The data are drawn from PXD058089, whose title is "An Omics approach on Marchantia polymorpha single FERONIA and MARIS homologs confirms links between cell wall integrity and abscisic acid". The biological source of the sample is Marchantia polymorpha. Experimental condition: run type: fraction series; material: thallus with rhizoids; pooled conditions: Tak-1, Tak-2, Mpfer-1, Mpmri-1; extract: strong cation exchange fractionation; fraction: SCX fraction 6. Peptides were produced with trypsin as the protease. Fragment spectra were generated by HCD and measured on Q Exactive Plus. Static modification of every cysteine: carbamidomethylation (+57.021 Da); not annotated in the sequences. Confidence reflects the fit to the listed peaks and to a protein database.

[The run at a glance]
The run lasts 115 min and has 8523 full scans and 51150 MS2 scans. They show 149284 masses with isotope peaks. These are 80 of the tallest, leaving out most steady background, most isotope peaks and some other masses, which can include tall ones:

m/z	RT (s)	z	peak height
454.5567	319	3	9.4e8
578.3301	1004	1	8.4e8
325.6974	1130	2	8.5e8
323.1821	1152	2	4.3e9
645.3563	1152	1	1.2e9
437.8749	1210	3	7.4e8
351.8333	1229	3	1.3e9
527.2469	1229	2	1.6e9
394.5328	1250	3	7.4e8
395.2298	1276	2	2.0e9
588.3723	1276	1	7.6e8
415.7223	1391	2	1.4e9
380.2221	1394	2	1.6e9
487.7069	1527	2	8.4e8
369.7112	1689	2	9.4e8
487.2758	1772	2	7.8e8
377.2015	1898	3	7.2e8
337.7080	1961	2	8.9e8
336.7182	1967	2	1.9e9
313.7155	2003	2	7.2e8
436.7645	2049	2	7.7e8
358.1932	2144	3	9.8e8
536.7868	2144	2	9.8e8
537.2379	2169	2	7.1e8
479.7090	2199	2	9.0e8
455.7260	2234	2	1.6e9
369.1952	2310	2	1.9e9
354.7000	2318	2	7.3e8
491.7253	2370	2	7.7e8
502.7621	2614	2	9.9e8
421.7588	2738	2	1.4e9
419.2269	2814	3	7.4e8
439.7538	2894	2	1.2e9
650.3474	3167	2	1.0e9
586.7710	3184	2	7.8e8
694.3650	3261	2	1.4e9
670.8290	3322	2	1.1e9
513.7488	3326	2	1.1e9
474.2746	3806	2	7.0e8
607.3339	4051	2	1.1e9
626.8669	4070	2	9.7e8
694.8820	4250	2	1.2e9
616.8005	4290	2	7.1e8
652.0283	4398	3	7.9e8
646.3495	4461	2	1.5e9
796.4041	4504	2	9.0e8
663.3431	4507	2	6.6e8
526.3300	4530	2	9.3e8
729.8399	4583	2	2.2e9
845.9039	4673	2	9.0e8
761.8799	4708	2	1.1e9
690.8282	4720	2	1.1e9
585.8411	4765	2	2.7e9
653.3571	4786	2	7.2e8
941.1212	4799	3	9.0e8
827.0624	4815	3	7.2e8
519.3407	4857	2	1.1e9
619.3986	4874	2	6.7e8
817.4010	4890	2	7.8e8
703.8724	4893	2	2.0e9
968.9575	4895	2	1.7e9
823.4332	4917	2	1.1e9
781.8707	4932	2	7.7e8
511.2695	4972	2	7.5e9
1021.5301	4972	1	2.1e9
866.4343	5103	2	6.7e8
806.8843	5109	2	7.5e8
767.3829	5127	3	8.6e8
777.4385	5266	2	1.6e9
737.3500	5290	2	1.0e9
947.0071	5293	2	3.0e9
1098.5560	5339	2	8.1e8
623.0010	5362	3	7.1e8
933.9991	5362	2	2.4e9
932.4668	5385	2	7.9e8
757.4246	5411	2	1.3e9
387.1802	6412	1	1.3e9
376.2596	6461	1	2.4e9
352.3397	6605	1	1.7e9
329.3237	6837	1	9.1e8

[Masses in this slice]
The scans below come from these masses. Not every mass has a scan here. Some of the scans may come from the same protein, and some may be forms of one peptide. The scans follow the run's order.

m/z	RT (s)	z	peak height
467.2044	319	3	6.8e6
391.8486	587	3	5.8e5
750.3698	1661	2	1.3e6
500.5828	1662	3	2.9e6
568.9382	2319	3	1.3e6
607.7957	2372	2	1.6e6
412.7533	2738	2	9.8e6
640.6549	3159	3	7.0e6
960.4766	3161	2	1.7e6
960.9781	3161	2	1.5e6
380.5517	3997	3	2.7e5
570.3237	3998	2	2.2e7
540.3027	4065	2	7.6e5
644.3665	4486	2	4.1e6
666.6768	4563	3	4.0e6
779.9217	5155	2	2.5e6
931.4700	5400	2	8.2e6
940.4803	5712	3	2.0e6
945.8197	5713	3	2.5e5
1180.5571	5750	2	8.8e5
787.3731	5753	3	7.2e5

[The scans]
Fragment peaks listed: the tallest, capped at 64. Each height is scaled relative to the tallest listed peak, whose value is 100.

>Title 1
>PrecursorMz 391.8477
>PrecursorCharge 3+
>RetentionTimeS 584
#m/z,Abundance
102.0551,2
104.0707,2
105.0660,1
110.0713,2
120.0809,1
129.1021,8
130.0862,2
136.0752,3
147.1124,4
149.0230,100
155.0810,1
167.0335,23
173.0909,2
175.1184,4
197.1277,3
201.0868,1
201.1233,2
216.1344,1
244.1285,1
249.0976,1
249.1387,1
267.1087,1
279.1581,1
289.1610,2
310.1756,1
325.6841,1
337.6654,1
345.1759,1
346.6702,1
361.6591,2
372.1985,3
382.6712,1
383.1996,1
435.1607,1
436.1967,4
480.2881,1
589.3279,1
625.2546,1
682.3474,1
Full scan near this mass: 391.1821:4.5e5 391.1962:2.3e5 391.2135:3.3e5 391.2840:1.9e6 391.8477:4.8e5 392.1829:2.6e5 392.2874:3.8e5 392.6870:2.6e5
Ions assigned: [(175.1184, "y1 +R"), (289.1610, "y2 +N"), (436.1967, "y3 +M(+15.99)"), (267.1087, "b2 +EH"), (625.2546, "b6"), (372.1985, "y3-CH4SO"), (249.0976, "b2-H2O"), (435.1607, "b4-H2O"), (102.0551, "a1"), (110.0713, "H immonium")]
Peptide: EHEGATIM(+15.99)NR
Estimated probability: 0.90
Protein: Tropinone reductase-like 3 (Mp_5g06500, A0AAF6BFL1)

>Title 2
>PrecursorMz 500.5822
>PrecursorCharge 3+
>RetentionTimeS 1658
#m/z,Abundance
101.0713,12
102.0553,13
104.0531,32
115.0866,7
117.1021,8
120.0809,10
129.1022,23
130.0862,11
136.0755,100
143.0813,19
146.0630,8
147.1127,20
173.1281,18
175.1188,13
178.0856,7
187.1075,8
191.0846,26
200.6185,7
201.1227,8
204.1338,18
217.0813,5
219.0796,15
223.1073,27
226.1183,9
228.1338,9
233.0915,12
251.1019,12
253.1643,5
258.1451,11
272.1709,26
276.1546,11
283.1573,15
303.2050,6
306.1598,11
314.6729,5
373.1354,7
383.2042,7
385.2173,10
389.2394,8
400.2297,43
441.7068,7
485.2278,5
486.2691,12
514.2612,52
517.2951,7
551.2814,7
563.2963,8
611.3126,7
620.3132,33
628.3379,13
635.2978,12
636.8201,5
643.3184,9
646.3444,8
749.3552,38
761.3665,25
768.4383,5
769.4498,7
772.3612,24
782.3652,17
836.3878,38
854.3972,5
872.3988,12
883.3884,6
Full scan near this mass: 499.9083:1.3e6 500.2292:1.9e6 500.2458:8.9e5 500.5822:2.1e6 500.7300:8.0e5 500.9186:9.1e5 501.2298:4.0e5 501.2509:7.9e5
Ions assigned: [(147.1127, "y1 +K"), (276.1546, "y2 +E"), (389.2394, "y3 +I"), (517.2951, "y4 +Q"), (646.3444, "y5 +E"), (761.3665, "y6 +D"), (385.2173, "b3 +LRD"), (514.2612, "b4 +E"), (611.3126, "b5 +P"), (306.1598, "b5++"), (854.3972, "b7 +QD"), (129.1022, "y1-H2O"), (130.0862, "y1-NH3"), (258.1451, "y2-H2O"), (872.3988, "y7-NH3"), (485.2278, "y8-NH3++"), (253.1643, "b2-NH3"), (836.3878, "b7-H2O"), (486.2691, "a4"), (373.1354, "QDE internal"), (101.0713, "Q immonium"), (102.0553, "E immonium")]
Peptide: LRDEPQDEQIEK
Estimated probability: 0.99
Protein: SMP domain-containing protein (AXG93_4010s1020, A0A176VJZ6)

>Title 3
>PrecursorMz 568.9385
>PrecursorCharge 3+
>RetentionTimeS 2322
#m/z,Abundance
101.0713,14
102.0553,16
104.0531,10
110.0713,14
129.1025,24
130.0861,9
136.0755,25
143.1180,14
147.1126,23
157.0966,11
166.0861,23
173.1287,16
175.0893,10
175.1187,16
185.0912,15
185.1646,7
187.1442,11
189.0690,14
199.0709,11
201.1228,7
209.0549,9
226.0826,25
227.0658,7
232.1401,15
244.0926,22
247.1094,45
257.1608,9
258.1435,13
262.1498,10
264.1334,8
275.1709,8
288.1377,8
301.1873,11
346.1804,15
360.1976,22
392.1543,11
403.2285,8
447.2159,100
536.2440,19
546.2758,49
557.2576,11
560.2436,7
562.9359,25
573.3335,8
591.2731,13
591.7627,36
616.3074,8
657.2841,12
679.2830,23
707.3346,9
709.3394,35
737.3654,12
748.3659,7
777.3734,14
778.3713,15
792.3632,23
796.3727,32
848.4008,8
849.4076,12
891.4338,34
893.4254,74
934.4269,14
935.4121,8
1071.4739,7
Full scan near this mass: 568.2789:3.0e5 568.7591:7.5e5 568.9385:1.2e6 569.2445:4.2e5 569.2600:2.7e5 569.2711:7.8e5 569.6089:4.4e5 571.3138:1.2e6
Ions assigned: [(147.1126, "y1 +K"), (275.1709, "y2 +Q"), (748.3659, "y6"), (934.4269, "y8 +GE"), (707.3346, "y12++"), (1071.4739, "b9"), (536.2440, "b9++"), (129.1025, "y1-H2O"), (130.0861, "y1-NH3"), (257.1608, "y2-H2O"), (258.1435, "y2-NH3"), (591.2731, "y10-H2O++"), (616.3074, "b5-H2O"), (591.7627, "b10-H2O++"), (657.2841, "b11-H2O++"), (101.0713, "a1"), (264.1334, "a2"), (562.9359, "precursor-H2O+++"), (102.0553, "E immonium"), (104.0531, "M immonium"), (110.0713, "H immonium"), (136.0755, "Y immonium")]
Peptide: QYTIQHGENEMVQK
Estimated probability: 0.90
Protein: Prefoldin subunit 6 (Mp_3g06090, A0AAF6AXX0)
Probably co-isolated: ENPSYWQGR (2+, m/z 568.76): y1 175.1187, y2 232.1401, b2 244.0926, y3 360.1976, y4 546.2758, y5 709.3394, y6 796.3727, y7 893.4254

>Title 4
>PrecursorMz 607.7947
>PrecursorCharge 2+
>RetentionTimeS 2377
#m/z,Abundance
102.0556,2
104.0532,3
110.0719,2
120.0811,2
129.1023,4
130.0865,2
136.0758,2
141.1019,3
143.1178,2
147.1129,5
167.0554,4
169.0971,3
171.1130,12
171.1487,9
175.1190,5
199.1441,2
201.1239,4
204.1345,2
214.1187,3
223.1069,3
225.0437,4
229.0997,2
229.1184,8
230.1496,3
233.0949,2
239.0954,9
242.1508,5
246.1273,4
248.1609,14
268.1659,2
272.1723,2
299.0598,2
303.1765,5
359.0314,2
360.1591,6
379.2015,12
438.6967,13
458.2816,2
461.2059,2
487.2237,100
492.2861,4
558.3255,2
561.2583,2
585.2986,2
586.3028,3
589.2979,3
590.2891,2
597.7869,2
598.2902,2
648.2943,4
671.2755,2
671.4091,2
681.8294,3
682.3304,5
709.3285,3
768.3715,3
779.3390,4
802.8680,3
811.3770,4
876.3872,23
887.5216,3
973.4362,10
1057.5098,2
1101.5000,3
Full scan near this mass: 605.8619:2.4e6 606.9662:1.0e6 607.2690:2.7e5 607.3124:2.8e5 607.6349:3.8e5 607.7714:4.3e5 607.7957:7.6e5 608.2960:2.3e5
Ions assigned: [(175.1190, "y1 +R"), (303.1765, "y2 +Q"), (561.2583, "y4 +EE"), (648.2943, "y5 +S"), (779.3390, "y6 +M"), (876.3872, "y7 +P"), (438.6967, "y7++"), (973.4362, "y8 +P"), (487.2237, "y8++"), (1101.5000, "y10 +GA"), (171.1130, "b2 +LG"), (242.1508, "b3 +A"), (143.1178, "a2"), (141.1019, "AP-CO internal"), (169.0971, "AP internal"), (229.0997, "PM internal"), (102.0556, "E immonium"), (104.0532, "M immonium")]
Peptide: LGAPPMSEEQR
Estimated probability: 0.99
Protein: Prostaglandin E synthase 2 (AXG93_1587s1130, A0A176WRG5)

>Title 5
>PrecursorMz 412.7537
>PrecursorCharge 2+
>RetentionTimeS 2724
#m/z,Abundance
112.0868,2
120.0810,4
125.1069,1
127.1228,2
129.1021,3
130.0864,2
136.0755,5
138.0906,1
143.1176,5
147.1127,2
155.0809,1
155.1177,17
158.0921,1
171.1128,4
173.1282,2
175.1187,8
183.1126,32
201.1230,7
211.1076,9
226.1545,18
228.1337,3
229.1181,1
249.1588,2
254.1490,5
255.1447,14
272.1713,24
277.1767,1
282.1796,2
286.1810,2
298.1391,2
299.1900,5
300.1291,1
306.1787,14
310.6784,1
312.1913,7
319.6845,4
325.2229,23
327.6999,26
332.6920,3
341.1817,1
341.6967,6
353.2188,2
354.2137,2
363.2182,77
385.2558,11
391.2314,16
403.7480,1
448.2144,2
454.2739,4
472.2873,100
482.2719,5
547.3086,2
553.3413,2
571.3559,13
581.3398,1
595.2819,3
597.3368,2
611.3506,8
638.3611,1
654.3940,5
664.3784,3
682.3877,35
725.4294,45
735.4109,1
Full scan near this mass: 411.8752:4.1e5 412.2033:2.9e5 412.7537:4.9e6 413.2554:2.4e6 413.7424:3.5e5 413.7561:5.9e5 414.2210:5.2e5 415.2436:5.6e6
Ions assigned: no assignments
Peptide: unassigned

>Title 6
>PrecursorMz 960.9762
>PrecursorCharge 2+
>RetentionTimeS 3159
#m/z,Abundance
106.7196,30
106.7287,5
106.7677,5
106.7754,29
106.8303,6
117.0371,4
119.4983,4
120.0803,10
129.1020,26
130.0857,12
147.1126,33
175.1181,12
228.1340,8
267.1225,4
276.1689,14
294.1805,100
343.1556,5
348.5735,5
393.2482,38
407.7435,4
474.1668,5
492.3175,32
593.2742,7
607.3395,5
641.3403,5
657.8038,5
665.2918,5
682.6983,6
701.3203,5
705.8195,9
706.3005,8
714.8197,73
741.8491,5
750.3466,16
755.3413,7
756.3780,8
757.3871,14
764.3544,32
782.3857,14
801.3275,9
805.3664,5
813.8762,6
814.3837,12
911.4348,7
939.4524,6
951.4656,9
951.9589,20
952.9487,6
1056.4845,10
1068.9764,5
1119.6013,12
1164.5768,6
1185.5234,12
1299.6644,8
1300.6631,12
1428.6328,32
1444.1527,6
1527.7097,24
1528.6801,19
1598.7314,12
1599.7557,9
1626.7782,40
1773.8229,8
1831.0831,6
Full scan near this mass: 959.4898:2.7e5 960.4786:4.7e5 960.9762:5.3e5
Ions assigned: [(147.1126, "y1 +K"), (294.1805, "y2 +F"), (393.2482, "y3 +V"), (492.3175, "y4 +V"), (607.3395, "y5 +D"), (1119.6013, "y9"), (782.3857, "y13++"), (228.1340, "b3 +VGA"), (801.3275, "b8"), (593.2742, "b11++ +RVE"), (1428.6328, "b13 +QD"), (714.8197, "b13++"), (1527.7097, "b14 +V"), (764.3544, "b14++"), (1626.7782, "b15 +V"), (813.8762, "b15++"), (1773.8229, "b16 +F"), (130.0857, "y1-NH3"), (276.1689, "y2-H2O"), (705.8195, "b13-H2O++"), (706.3005, "b13-NH3++"), (755.3413, "b14-H2O++"), (805.3664, "b15-NH3++"), (129.1020, "a2"), (951.4656, "precursor-H2O++"), (951.9589, "precursor-NH3++"), (120.0803, "F immonium"), (814.3837, "b15++ isotope")]
Peptide: VGAEQSNDRVEQDVVFK isolated at M+1
Estimated probability: 0.99
Protein: Putative ATP synthase protein YMF19 (YMF19, P38462)

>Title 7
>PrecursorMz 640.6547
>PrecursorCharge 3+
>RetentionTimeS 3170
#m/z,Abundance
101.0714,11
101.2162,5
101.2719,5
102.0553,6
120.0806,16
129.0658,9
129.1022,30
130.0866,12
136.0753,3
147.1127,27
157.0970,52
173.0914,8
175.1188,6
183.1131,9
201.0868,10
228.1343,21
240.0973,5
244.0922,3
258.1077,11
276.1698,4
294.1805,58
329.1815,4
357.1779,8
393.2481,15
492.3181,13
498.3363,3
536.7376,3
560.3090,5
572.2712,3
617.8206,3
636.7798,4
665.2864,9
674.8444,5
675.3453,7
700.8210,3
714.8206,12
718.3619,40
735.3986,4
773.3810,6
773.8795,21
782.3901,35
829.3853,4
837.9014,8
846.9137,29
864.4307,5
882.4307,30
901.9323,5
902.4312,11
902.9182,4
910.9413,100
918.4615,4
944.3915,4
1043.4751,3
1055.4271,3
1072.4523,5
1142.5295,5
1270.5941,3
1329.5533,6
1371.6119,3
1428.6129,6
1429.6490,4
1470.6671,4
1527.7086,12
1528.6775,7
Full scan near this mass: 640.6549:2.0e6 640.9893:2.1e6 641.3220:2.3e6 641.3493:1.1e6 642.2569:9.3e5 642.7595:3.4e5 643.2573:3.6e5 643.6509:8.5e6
Ions assigned: [(147.1127, "y1 +K"), (294.1805, "y2 +F"), (393.2481, "y3 +V"), (492.3181, "y4 +V"), (735.3986, "y6 +QD"), (560.3090, "y9++ +RVE"), (617.8206, "y10++ +D"), (674.8444, "y11++ +N"), (718.3619, "y12++ +S"), (782.3901, "y13++ +Q"), (846.9137, "y14++ +E"), (882.4307, "y15++ +A"), (910.9413, "y16++ +G"), (157.0970, "b2 +VG"), (228.1343, "b3 +A"), (357.1779, "b4 +E"), (572.2712, "b6 +QS"), (714.8206, "b13++"), (1527.7086, "b14 +V"), (130.0866, "y1-NH3"), (276.1698, "y2-H2O"), (773.3810, "y13-H2O++"), (773.8795, "y13-NH3++"), (837.9014, "y14-H2O++"), (901.9323, "y16-H2O++"), (902.4312, "y16-NH3++"), (129.1022, "a2"), (329.1815, "a4"), (129.0658, "GA internal"), (173.0914, "AE-CO internal"), (201.0868, "AE internal"), (240.0973, "EQ-H2O internal"), (244.0922, "QD internal"), (258.1077, "EQ internal"), (101.0714, "Q immonium"), (102.0553, "E immonium"), (120.0806, "F immonium"), (675.3453, "y11++ isotope")]
Peptide: VGAEQSNDRVEQDVVFK
Estimated probability: 0.99
Protein: Putative ATP synthase protein YMF19 (YMF19, P38462)

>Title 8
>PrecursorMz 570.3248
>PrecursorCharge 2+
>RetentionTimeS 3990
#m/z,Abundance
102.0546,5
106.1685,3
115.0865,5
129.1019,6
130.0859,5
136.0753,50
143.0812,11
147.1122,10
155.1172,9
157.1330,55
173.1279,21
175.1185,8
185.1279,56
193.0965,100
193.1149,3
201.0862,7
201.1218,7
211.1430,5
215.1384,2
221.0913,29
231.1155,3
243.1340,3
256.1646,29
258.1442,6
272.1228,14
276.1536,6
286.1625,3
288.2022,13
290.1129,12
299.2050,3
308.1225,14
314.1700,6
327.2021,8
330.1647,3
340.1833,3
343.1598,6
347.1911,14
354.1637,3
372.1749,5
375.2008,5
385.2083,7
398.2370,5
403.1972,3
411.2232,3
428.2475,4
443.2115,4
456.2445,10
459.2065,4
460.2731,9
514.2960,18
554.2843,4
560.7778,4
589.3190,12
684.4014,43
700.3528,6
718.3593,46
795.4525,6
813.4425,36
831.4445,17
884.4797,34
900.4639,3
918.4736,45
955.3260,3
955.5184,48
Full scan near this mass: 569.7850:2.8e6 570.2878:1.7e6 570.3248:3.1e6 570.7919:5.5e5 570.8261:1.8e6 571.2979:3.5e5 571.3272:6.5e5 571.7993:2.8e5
Ions assigned: [(175.1185, "y1 +R"), (288.2022, "y2 +I"), (514.2960, "y4 +PE"), (286.1625, "y5++ +G"), (684.4014, "y6 +L"), (813.4425, "y7 +E"), (884.4797, "y8 +A"), (955.5184, "y9 +A"), (185.1279, "b2 +AL"), (256.1646, "b3 +A"), (327.2021, "b4 +A"), (456.2445, "b5 +E"), (157.1330, "a2"), (299.2050, "a4"), (428.2475, "a5"), (272.1228, "AAE internal"), (314.1700, "AEL internal"), (340.1833, "PEI internal"), (385.2083, "LAAE internal"), (102.0546, "E immonium")]
Peptide: ALAAELGPEIR
Estimated probability: 0.99
Protein: Tropinone reductase-like 3 (Mp_5g06500, A0AAF6BFL1)
Probably co-isolated: GYSIEELAEK (2+, m/z 569.79): y1 147.1122, b2 221.0913, y2 276.1536, b3 308.1225, y3 347.1911, y4 460.2731, y5 589.3190, y6 718.3593, y7 831.4445, y8 918.4736

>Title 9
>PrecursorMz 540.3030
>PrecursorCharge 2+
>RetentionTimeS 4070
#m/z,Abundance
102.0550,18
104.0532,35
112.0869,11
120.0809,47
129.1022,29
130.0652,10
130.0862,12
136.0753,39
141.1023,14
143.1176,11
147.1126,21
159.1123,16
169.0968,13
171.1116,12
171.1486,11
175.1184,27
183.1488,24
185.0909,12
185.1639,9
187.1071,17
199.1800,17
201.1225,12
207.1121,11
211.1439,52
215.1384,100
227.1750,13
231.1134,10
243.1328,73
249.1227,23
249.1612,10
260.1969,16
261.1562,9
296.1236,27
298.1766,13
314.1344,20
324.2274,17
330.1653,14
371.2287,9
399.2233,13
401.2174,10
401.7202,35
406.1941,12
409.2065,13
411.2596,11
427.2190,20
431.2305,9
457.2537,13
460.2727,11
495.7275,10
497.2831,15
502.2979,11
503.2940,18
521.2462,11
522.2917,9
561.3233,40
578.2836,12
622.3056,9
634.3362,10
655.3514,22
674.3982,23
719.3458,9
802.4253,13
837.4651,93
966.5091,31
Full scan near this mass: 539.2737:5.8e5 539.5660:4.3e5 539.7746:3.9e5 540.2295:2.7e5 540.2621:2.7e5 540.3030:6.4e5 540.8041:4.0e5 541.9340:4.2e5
Ions assigned: [(147.1126, "y1 +K"), (260.1969, "y2 +L"), (460.2727, "y4 +AE"), (561.3233, "y5 +T"), (674.3982, "y6 +I"), (837.4651, "y7 +Y"), (966.5091, "y8 +E"), (243.1328, "b2 +IE"), (406.1941, "b3 +Y"), (129.1022, "y1-H2O"), (130.0862, "y1-NH3"), (371.2287, "y3-H2O"), (215.1384, "a2"), (102.0550, "E immonium"), (136.0753, "Y immonium")]
Peptide: IEYITAELK
Estimated probability: 0.99
Protein: Prefoldin subunit 6 (Mp_3g06090, A0AAF6AXX0)

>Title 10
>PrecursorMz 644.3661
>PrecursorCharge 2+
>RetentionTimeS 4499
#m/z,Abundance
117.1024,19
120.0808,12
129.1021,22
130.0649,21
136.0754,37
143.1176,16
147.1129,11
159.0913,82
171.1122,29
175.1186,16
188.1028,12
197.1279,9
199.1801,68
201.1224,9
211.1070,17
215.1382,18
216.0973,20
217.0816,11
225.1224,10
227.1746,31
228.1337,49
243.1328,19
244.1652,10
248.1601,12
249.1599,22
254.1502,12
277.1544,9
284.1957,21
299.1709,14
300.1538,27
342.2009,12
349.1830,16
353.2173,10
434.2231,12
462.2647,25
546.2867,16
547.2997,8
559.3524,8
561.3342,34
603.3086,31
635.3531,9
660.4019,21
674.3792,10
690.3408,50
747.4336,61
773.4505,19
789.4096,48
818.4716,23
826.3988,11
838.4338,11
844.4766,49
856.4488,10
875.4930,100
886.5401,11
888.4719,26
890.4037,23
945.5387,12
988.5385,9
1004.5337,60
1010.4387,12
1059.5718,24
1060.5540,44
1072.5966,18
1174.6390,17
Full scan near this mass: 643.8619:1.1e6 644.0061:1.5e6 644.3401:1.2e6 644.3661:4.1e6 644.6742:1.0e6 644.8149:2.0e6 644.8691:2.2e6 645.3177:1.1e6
Ions assigned: [(175.1186, "y1 +R"), (349.1830, "y3 +SS"), (462.2647, "y4 +I"), (561.3342, "y5 +V"), (660.4019, "y6 +V"), (747.4336, "y7 +S"), (818.4716, "y8 +A"), (875.4930, "y9 +G"), (1004.5337, "y10 +E"), (1174.6390, "y12 +GL"), (171.1122, "b2 +LG"), (284.1957, "b3 +L"), (143.1176, "a2"), (216.0973, "GAS internal"), (300.1538, "GLE internal")]
Peptide: LGLEGASVVISSR
Estimated probability: 0.99
Protein: Tropinone reductase-like 3 (Mp_5g06500, A0AAF6BFL1)
Probably co-isolated: VQASIAANTWVVSGPSQSK (3+, m/z 644.01): y1 147.1129, b2 228.1337, b3 299.1709, y5 546.2867, y6 603.3086, y7 690.3408, y8 789.4096, b9 856.4488, y9 888.4719

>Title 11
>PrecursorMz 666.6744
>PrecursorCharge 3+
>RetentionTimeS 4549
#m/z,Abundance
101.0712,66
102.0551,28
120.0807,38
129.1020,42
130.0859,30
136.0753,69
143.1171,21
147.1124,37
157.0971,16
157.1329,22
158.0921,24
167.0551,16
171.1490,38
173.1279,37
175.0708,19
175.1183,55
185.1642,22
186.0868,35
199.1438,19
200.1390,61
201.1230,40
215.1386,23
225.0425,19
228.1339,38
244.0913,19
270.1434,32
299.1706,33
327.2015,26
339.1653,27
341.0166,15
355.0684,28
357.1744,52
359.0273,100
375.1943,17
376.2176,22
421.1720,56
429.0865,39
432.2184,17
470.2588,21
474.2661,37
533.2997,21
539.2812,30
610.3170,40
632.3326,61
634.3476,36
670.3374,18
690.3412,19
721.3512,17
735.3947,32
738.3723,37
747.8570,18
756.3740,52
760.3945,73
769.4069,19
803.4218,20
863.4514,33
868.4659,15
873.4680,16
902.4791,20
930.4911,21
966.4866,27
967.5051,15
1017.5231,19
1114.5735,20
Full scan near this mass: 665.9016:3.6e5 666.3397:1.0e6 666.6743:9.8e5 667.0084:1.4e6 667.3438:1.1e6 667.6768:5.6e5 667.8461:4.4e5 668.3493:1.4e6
Ions assigned: [(175.1183, "y1 +R"), (533.2997, "y5"), (634.3476, "y6 +T"), (735.3947, "y7 +T"), (863.4514, "y8 +Q"), (756.3740, "y14++"), (186.0868, "b2 +NA"), (299.1706, "b3 +L"), (670.3374, "b7-NH3"), (158.0921, "a2"), (101.0712, "Q immonium"), (136.0753, "Y immonium")]
Peptide: NALSTLSPSTYQTTSLASR
Estimated probability: 0.90
Protein: Putative ATP synthase protein YMF19 (YMF19, P38462)
Probably co-isolated: VVQFVTNNEDLQAYSAAK (3+, m/z 666.34): y1 147.1124, b2 199.1438, b3 327.2015, y4 376.2176, b4 474.2661, y5 539.2812, y6 610.3170, y7 738.3723, y9 966.4866

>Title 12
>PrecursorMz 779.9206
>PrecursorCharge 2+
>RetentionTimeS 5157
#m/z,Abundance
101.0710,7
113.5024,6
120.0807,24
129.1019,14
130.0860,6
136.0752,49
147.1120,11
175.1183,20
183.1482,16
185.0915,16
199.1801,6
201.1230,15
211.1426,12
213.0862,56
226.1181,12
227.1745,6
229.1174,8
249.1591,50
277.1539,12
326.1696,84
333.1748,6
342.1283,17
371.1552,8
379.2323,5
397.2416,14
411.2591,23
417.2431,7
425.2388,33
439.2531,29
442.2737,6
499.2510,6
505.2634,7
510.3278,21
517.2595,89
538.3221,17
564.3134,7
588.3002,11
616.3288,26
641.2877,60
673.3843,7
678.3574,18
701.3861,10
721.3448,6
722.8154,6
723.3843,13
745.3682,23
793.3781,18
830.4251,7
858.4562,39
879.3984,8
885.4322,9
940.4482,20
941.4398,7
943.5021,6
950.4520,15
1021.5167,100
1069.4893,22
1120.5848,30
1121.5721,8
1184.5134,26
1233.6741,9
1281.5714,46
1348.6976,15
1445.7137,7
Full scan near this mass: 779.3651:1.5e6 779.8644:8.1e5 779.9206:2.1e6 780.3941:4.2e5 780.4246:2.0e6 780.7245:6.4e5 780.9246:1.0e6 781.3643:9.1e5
Ions assigned: [(147.1120, "y1 +K"), (333.1748, "y3 +GE"), (517.2595, "y5 +PS"), (616.3288, "y6 +V"), (745.3682, "y7 +E"), (858.4562, "y8 +L"), (1021.5167, "y9 +Y"), (1120.5848, "y10 +V"), (1233.6741, "y11 +L"), (1348.6976, "y12 +D"), (723.3843, "y13++ +P"), (211.1426, "b2 +LP"), (326.1696, "b3 +D"), (439.2531, "b4 +L"), (538.3221, "b5 +V"), (701.3861, "b6 +Y"), (943.5021, "b8 +LE"), (129.1019, "y1-H2O"), (130.0860, "y1-NH3"), (499.2510, "y5-H2O"), (183.1482, "a2"), (411.2591, "a4"), (510.3278, "a5"), (185.0915, "PS internal"), (201.1230, "DL-CO internal"), (213.0862, "PD internal"), (229.1174, "DL internal"), (249.1591, "YL-CO internal"), (277.1539, "YL internal"), (371.1552, "PSGE internal"), (425.2388, "PDLV internal"), (505.2634, "VYLE internal"), (588.3002, "PDLVY internal"), (136.0752, "Y immonium")]
Peptide: LPDLVYLEVPSGEK
Estimated probability: 0.99
Protein: ARID domain-containing protein (AXG93_3817s1340, A0A176W1Z8)

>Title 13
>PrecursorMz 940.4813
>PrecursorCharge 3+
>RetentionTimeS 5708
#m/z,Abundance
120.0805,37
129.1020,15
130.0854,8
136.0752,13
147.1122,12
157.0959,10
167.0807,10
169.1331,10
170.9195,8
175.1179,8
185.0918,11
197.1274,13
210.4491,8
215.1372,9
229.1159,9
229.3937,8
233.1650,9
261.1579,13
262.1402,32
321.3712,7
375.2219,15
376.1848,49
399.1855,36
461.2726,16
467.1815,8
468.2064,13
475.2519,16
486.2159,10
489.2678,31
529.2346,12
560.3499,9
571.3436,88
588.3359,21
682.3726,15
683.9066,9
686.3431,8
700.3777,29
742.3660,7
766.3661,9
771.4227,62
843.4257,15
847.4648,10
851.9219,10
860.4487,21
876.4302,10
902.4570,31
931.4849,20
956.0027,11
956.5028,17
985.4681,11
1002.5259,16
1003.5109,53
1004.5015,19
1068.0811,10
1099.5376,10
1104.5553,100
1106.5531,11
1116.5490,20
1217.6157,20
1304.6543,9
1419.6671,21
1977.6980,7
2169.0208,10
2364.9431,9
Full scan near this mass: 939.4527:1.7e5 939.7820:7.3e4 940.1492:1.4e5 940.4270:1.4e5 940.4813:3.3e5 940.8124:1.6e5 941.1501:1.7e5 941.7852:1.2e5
Ions assigned: [(147.1122, "y1 +K"), (262.1402, "y2 +D"), (375.2219, "y3 +L"), (571.3436, "y5 +PV"), (700.3777, "y6 +E"), (771.4227, "y7 +A"), (902.4570, "y8 +M"), (1003.5109, "y9 +T"), (1104.5553, "y10 +T"), (1304.6543, "y12 +SI"), (851.9219, "y16++"), (229.1159, "b2 +LD"), (376.1848, "b3 +F"), (489.2678, "b4 +L"), (588.3359, "b5 +V"), (860.4487, "b8 +SNA"), (931.4849, "b9 +A"), (1002.5259, "b10 +A"), (1116.5490, "b11 +N"), (129.1020, "y1-H2O"), (130.0854, "y1-NH3"), (682.3726, "y6-H2O"), (843.4257, "b8-NH3"), (1099.5376, "b11-NH3"), (461.2726, "a4"), (157.0959, "PS-CO internal"), (167.0807, "PS-H2O internal"), (169.1331, "PV-CO internal"), (185.0918, "PS internal"), (197.1274, "PV internal"), (215.1372, "IT internal"), (233.1650, "FL-CO internal"), (261.1579, "FL internal"), (399.1855, "PSVD internal"), (475.2519, "DFLV internal"), (486.2159, "PSVDS internal"), (120.0805, "F immonium")]
Peptide: LDFLVSNAAANPSVDSITTMAEPVLDK isolated at M+1
Estimated probability: 0.99
Protein: Tropinone reductase-like 3 (Mp_5g06500, A0AAF6BFL1)

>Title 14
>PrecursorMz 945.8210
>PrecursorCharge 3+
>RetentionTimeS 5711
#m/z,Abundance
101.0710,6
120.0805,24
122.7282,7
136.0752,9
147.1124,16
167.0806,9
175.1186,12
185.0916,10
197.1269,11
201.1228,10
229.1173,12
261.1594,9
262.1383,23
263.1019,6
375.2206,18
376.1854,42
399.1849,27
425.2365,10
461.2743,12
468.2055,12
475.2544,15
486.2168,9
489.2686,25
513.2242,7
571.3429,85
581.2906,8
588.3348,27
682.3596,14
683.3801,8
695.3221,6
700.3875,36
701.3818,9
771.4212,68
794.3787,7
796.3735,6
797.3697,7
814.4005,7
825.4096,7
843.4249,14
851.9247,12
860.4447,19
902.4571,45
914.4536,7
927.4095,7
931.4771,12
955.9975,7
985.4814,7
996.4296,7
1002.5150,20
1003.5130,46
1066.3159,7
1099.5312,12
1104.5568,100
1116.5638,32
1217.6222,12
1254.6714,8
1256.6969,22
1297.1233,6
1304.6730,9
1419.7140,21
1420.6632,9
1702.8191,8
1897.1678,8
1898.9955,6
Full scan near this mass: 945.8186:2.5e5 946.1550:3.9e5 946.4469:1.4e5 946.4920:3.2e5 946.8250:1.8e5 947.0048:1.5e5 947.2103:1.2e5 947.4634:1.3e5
Ions assigned: [(147.1124, "y1 +K"), (262.1383, "y2 +D"), (375.2206, "y3 +L"), (571.3429, "y5 +PV"), (700.3875, "y6 +E"), (771.4212, "y7 +A"), (902.4571, "y8 +M"), (1003.5130, "y9 +T"), (1104.5568, "y10 +T"), (1217.6222, "y11 +I"), (1304.6730, "y12 +S"), (1419.7140, "y13 +D"), (229.1173, "b2 +LD"), (376.1854, "b3 +F"), (489.2686, "b4 +L"), (588.3348, "b5 +V"), (860.4447, "b8 +SNA"), (931.4771, "b9 +A"), (1002.5150, "b10 +A"), (1116.5638, "b11 +N"), (843.4249, "b8-NH3"), (914.4536, "b9-NH3"), (985.4814, "b10-NH3"), (1099.5312, "b11-NH3"), (201.1228, "a2"), (461.2743, "a4"), (197.1269, "PV internal"), (261.1594, "FL internal"), (263.1019, "DF internal"), (425.2365, "PVLD internal"), (475.2544, "DFLV internal"), (120.0805, "F immonium")]
Peptide: LDFLVSNAAANP(+15.99)SVDSITTMAEPVLDK isolated at M+1
Estimated probability: 0.90
Protein: Tropinone reductase-like 3 (Mp_5g06500, A0AAF6BFL1)

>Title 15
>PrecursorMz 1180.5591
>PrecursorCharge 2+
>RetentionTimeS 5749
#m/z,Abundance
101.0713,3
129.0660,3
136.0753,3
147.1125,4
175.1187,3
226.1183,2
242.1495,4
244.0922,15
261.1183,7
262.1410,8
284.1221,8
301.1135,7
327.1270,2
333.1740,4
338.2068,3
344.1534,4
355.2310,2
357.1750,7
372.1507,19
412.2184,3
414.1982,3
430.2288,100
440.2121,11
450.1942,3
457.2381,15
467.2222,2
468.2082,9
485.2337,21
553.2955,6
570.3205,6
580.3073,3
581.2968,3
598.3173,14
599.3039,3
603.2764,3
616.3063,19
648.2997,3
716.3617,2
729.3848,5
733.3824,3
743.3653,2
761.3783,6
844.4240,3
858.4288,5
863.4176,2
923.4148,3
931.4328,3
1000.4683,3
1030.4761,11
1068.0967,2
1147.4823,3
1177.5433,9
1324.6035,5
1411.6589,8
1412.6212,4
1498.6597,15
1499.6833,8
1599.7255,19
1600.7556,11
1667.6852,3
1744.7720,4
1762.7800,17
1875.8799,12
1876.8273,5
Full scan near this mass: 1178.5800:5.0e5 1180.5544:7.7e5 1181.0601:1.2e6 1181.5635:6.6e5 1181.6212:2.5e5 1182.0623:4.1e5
Ions assigned: [(147.1125, "y1 +K"), (262.1410, "y2 +D"), (333.1740, "y3 +A"), (430.2288, "y4 +P"), (616.3063, "y5 +W"), (729.3848, "y6 +L"), (858.4288, "y7 +E"), (1030.4761, "y9 +GD"), (1177.5433, "y10 +F"), (1324.6035, "y11 +F"), (1411.6589, "y12 +S"), (1498.6597, "y13 +S"), (1599.7255, "y14 +T"), (1762.7800, "y15 +Y"), (1875.8799, "y16 +L"), (129.0660, "b2 +AG"), (244.0922, "b3 +D"), (372.1507, "b4 +Q"), (485.2337, "b5 +I"), (598.3173, "b6 +L"), (761.3783, "b7 +Y"), (1744.7720, "b16"), (412.2184, "y4-H2O"), (467.2222, "b5-H2O"), (468.2082, "b5-NH3"), (580.3073, "b6-H2O"), (581.2968, "b6-NH3"), (743.3653, "b7-H2O"), (844.4240, "b8-H2O"), (101.0713, "a2"), (344.1534, "a4"), (457.2381, "a5"), (570.3205, "a6"), (733.3824, "a7"), (242.1495, "QI internal"), (284.1221, "PAD internal"), (301.1135, "GDQ internal"), (355.2310, "QIL internal"), (357.1750, "DQI internal"), (414.1982, "GDQI internal"), (136.0753, "Y immonium")]
Peptide: AGDQILYTSSFFGDELWPADK
Estimated probability: 0.99
Protein: Rubredoxin-like domain-containing protein (AXG93_1793s1390, A0A176WIP9)

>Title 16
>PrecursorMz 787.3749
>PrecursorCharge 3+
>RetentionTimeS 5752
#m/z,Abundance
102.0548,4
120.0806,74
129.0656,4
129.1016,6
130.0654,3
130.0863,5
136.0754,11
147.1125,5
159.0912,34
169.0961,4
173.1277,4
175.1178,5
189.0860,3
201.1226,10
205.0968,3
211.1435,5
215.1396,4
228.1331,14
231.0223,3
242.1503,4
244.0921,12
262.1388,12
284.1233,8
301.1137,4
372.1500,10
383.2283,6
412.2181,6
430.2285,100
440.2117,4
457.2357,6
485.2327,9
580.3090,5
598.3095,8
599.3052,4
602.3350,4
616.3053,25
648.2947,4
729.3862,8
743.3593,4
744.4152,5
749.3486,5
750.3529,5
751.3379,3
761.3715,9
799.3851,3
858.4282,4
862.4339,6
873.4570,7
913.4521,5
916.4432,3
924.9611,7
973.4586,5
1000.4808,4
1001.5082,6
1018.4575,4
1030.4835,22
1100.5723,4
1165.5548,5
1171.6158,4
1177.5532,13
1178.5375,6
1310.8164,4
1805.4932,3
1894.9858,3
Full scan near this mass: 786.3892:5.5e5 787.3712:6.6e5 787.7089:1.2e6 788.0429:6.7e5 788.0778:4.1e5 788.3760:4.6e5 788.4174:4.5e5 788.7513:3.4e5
Same neutral mass as scan 15, in a different charge state and at about the same time. Shared peaks include scan 15's y1, y2, y4, y5, y6, y7, y9 and y10.
Ions assigned: [(147.1125, "y1 +K"), (262.1388, "y2 +D"), (430.2285, "y4 +PA"), (616.3053, "y5 +W"), (729.3862, "y6 +L"), (858.4282, "y7 +E"), (973.4586, "y8 +D"), (1030.4835, "y9 +G"), (1177.5532, "y10 +F"), (129.0656, "b2 +AG"), (244.0921, "b3 +D"), (372.1500, "b4 +Q"), (485.2327, "b5 +I"), (598.3095, "b6 +L"), (761.3715, "b7 +Y"), (862.4339, "b8 +T"), (129.1016, "y1-H2O"), (130.0863, "y1-NH3"), (412.2181, "y4-H2O"), (580.3090, "b6-H2O"), (743.3593, "b7-H2O"), (1165.5548, "b11-H2O"), (457.2357, "a5"), (169.0961, "PA internal"), (189.0860, "TS internal"), (205.0968, "FG internal"), (242.1503, "QI internal"), (284.1233, "PAD internal"), (301.1137, "GDQ internal"), (102.0548, "E immonium"), (120.0806, "F immonium"), (136.0754, "Y immonium"), (159.0912, "W immonium")]
Peptide: AGDQILYTSSFFGDELWPADK
Estimated probability: 0.99
Protein: Rubredoxin-like domain-containing protein (AXG93_1793s1390, A0A176WIP9)

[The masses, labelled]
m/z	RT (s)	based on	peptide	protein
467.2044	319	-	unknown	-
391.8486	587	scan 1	EHEGATIM(+15.99)NR	Tropinone reductase-like 3 (A0AAF6BFL1)
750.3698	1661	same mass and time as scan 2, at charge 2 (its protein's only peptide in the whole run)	LRDEPQDEQIEK	SMP domain-containing protein (A0A176VJZ6) (rests on one peptide)
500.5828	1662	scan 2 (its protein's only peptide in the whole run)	LRDEPQDEQIEK	SMP domain-containing protein (A0A176VJZ6) (rests on one peptide)
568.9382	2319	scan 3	QYTIQHGENEMVQK	Prefoldin subunit 6 (A0AAF6AXX0)
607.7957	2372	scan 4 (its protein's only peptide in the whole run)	LGAPPMSEEQR	Prostaglandin E synthase 2 (A0A176WRG5) (rests on one peptide)
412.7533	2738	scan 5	unknown	-
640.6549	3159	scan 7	VGAEQSNDRVEQDVVFK	YMF19
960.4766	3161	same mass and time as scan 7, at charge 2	VGAEQSNDRVEQDVVFK	YMF19
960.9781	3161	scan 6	VGAEQSNDRVEQDVVFK isolated at M+1	YMF19
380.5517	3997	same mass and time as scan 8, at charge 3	ALAAELGPEIR	Tropinone reductase-like 3 (A0AAF6BFL1)
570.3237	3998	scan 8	ALAAELGPEIR	Tropinone reductase-like 3 (A0AAF6BFL1)
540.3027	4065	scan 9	IEYITAELK	Prefoldin subunit 6 (A0AAF6AXX0)
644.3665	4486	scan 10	LGLEGASVVISSR	Tropinone reductase-like 3 (A0AAF6BFL1)
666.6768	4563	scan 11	NALSTLSPSTYQTTSLASR	YMF19
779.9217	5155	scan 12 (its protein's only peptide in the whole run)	LPDLVYLEVPSGEK	ARID domain-containing protein (A0A176W1Z8) (rests on one peptide)
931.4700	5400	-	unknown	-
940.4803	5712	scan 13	LDFLVSNAAANPSVDSITTMAEPVLDK isolated at M+1	Tropinone reductase-like 3 (A0AAF6BFL1)
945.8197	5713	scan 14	LDFLVSNAAANP(+15.99)SVDSITTMAEPVLDK isolated at M+1	Tropinone reductase-like 3 (A0AAF6BFL1)
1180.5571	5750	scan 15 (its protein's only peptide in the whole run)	AGDQILYTSSFFGDELWPADK	Rubredoxin-like domain-containing protein (A0A176WIP9) (rests on one peptide)
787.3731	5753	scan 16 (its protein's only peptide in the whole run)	AGDQILYTSSFFGDELWPADK	Rubredoxin-like domain-containing protein (A0A176WIP9) (rests on one peptide)

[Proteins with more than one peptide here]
- Scans 1, 8, 10, 13 and 14: 4 peptides of Tropinone reductase-like 3 (Mp_5g06500, A0AAF6BFL1). These scans cover residues 32-44, 90-116, 174-184 and 210-219 of its 256 residues.
- Scans 3 and 9: 2 peptides of Prefoldin subunit 6 (Mp_3g06090, A0AAF6AXX0). These scans cover residues 35-48 and 83-91 of its 128 residues.
- Scans 6, 7 and 11: 2 peptides of Putative ATP synthase protein YMF19 (YMF19, P38462). These scans cover residues 51-67 and 123-141 of its 172 residues.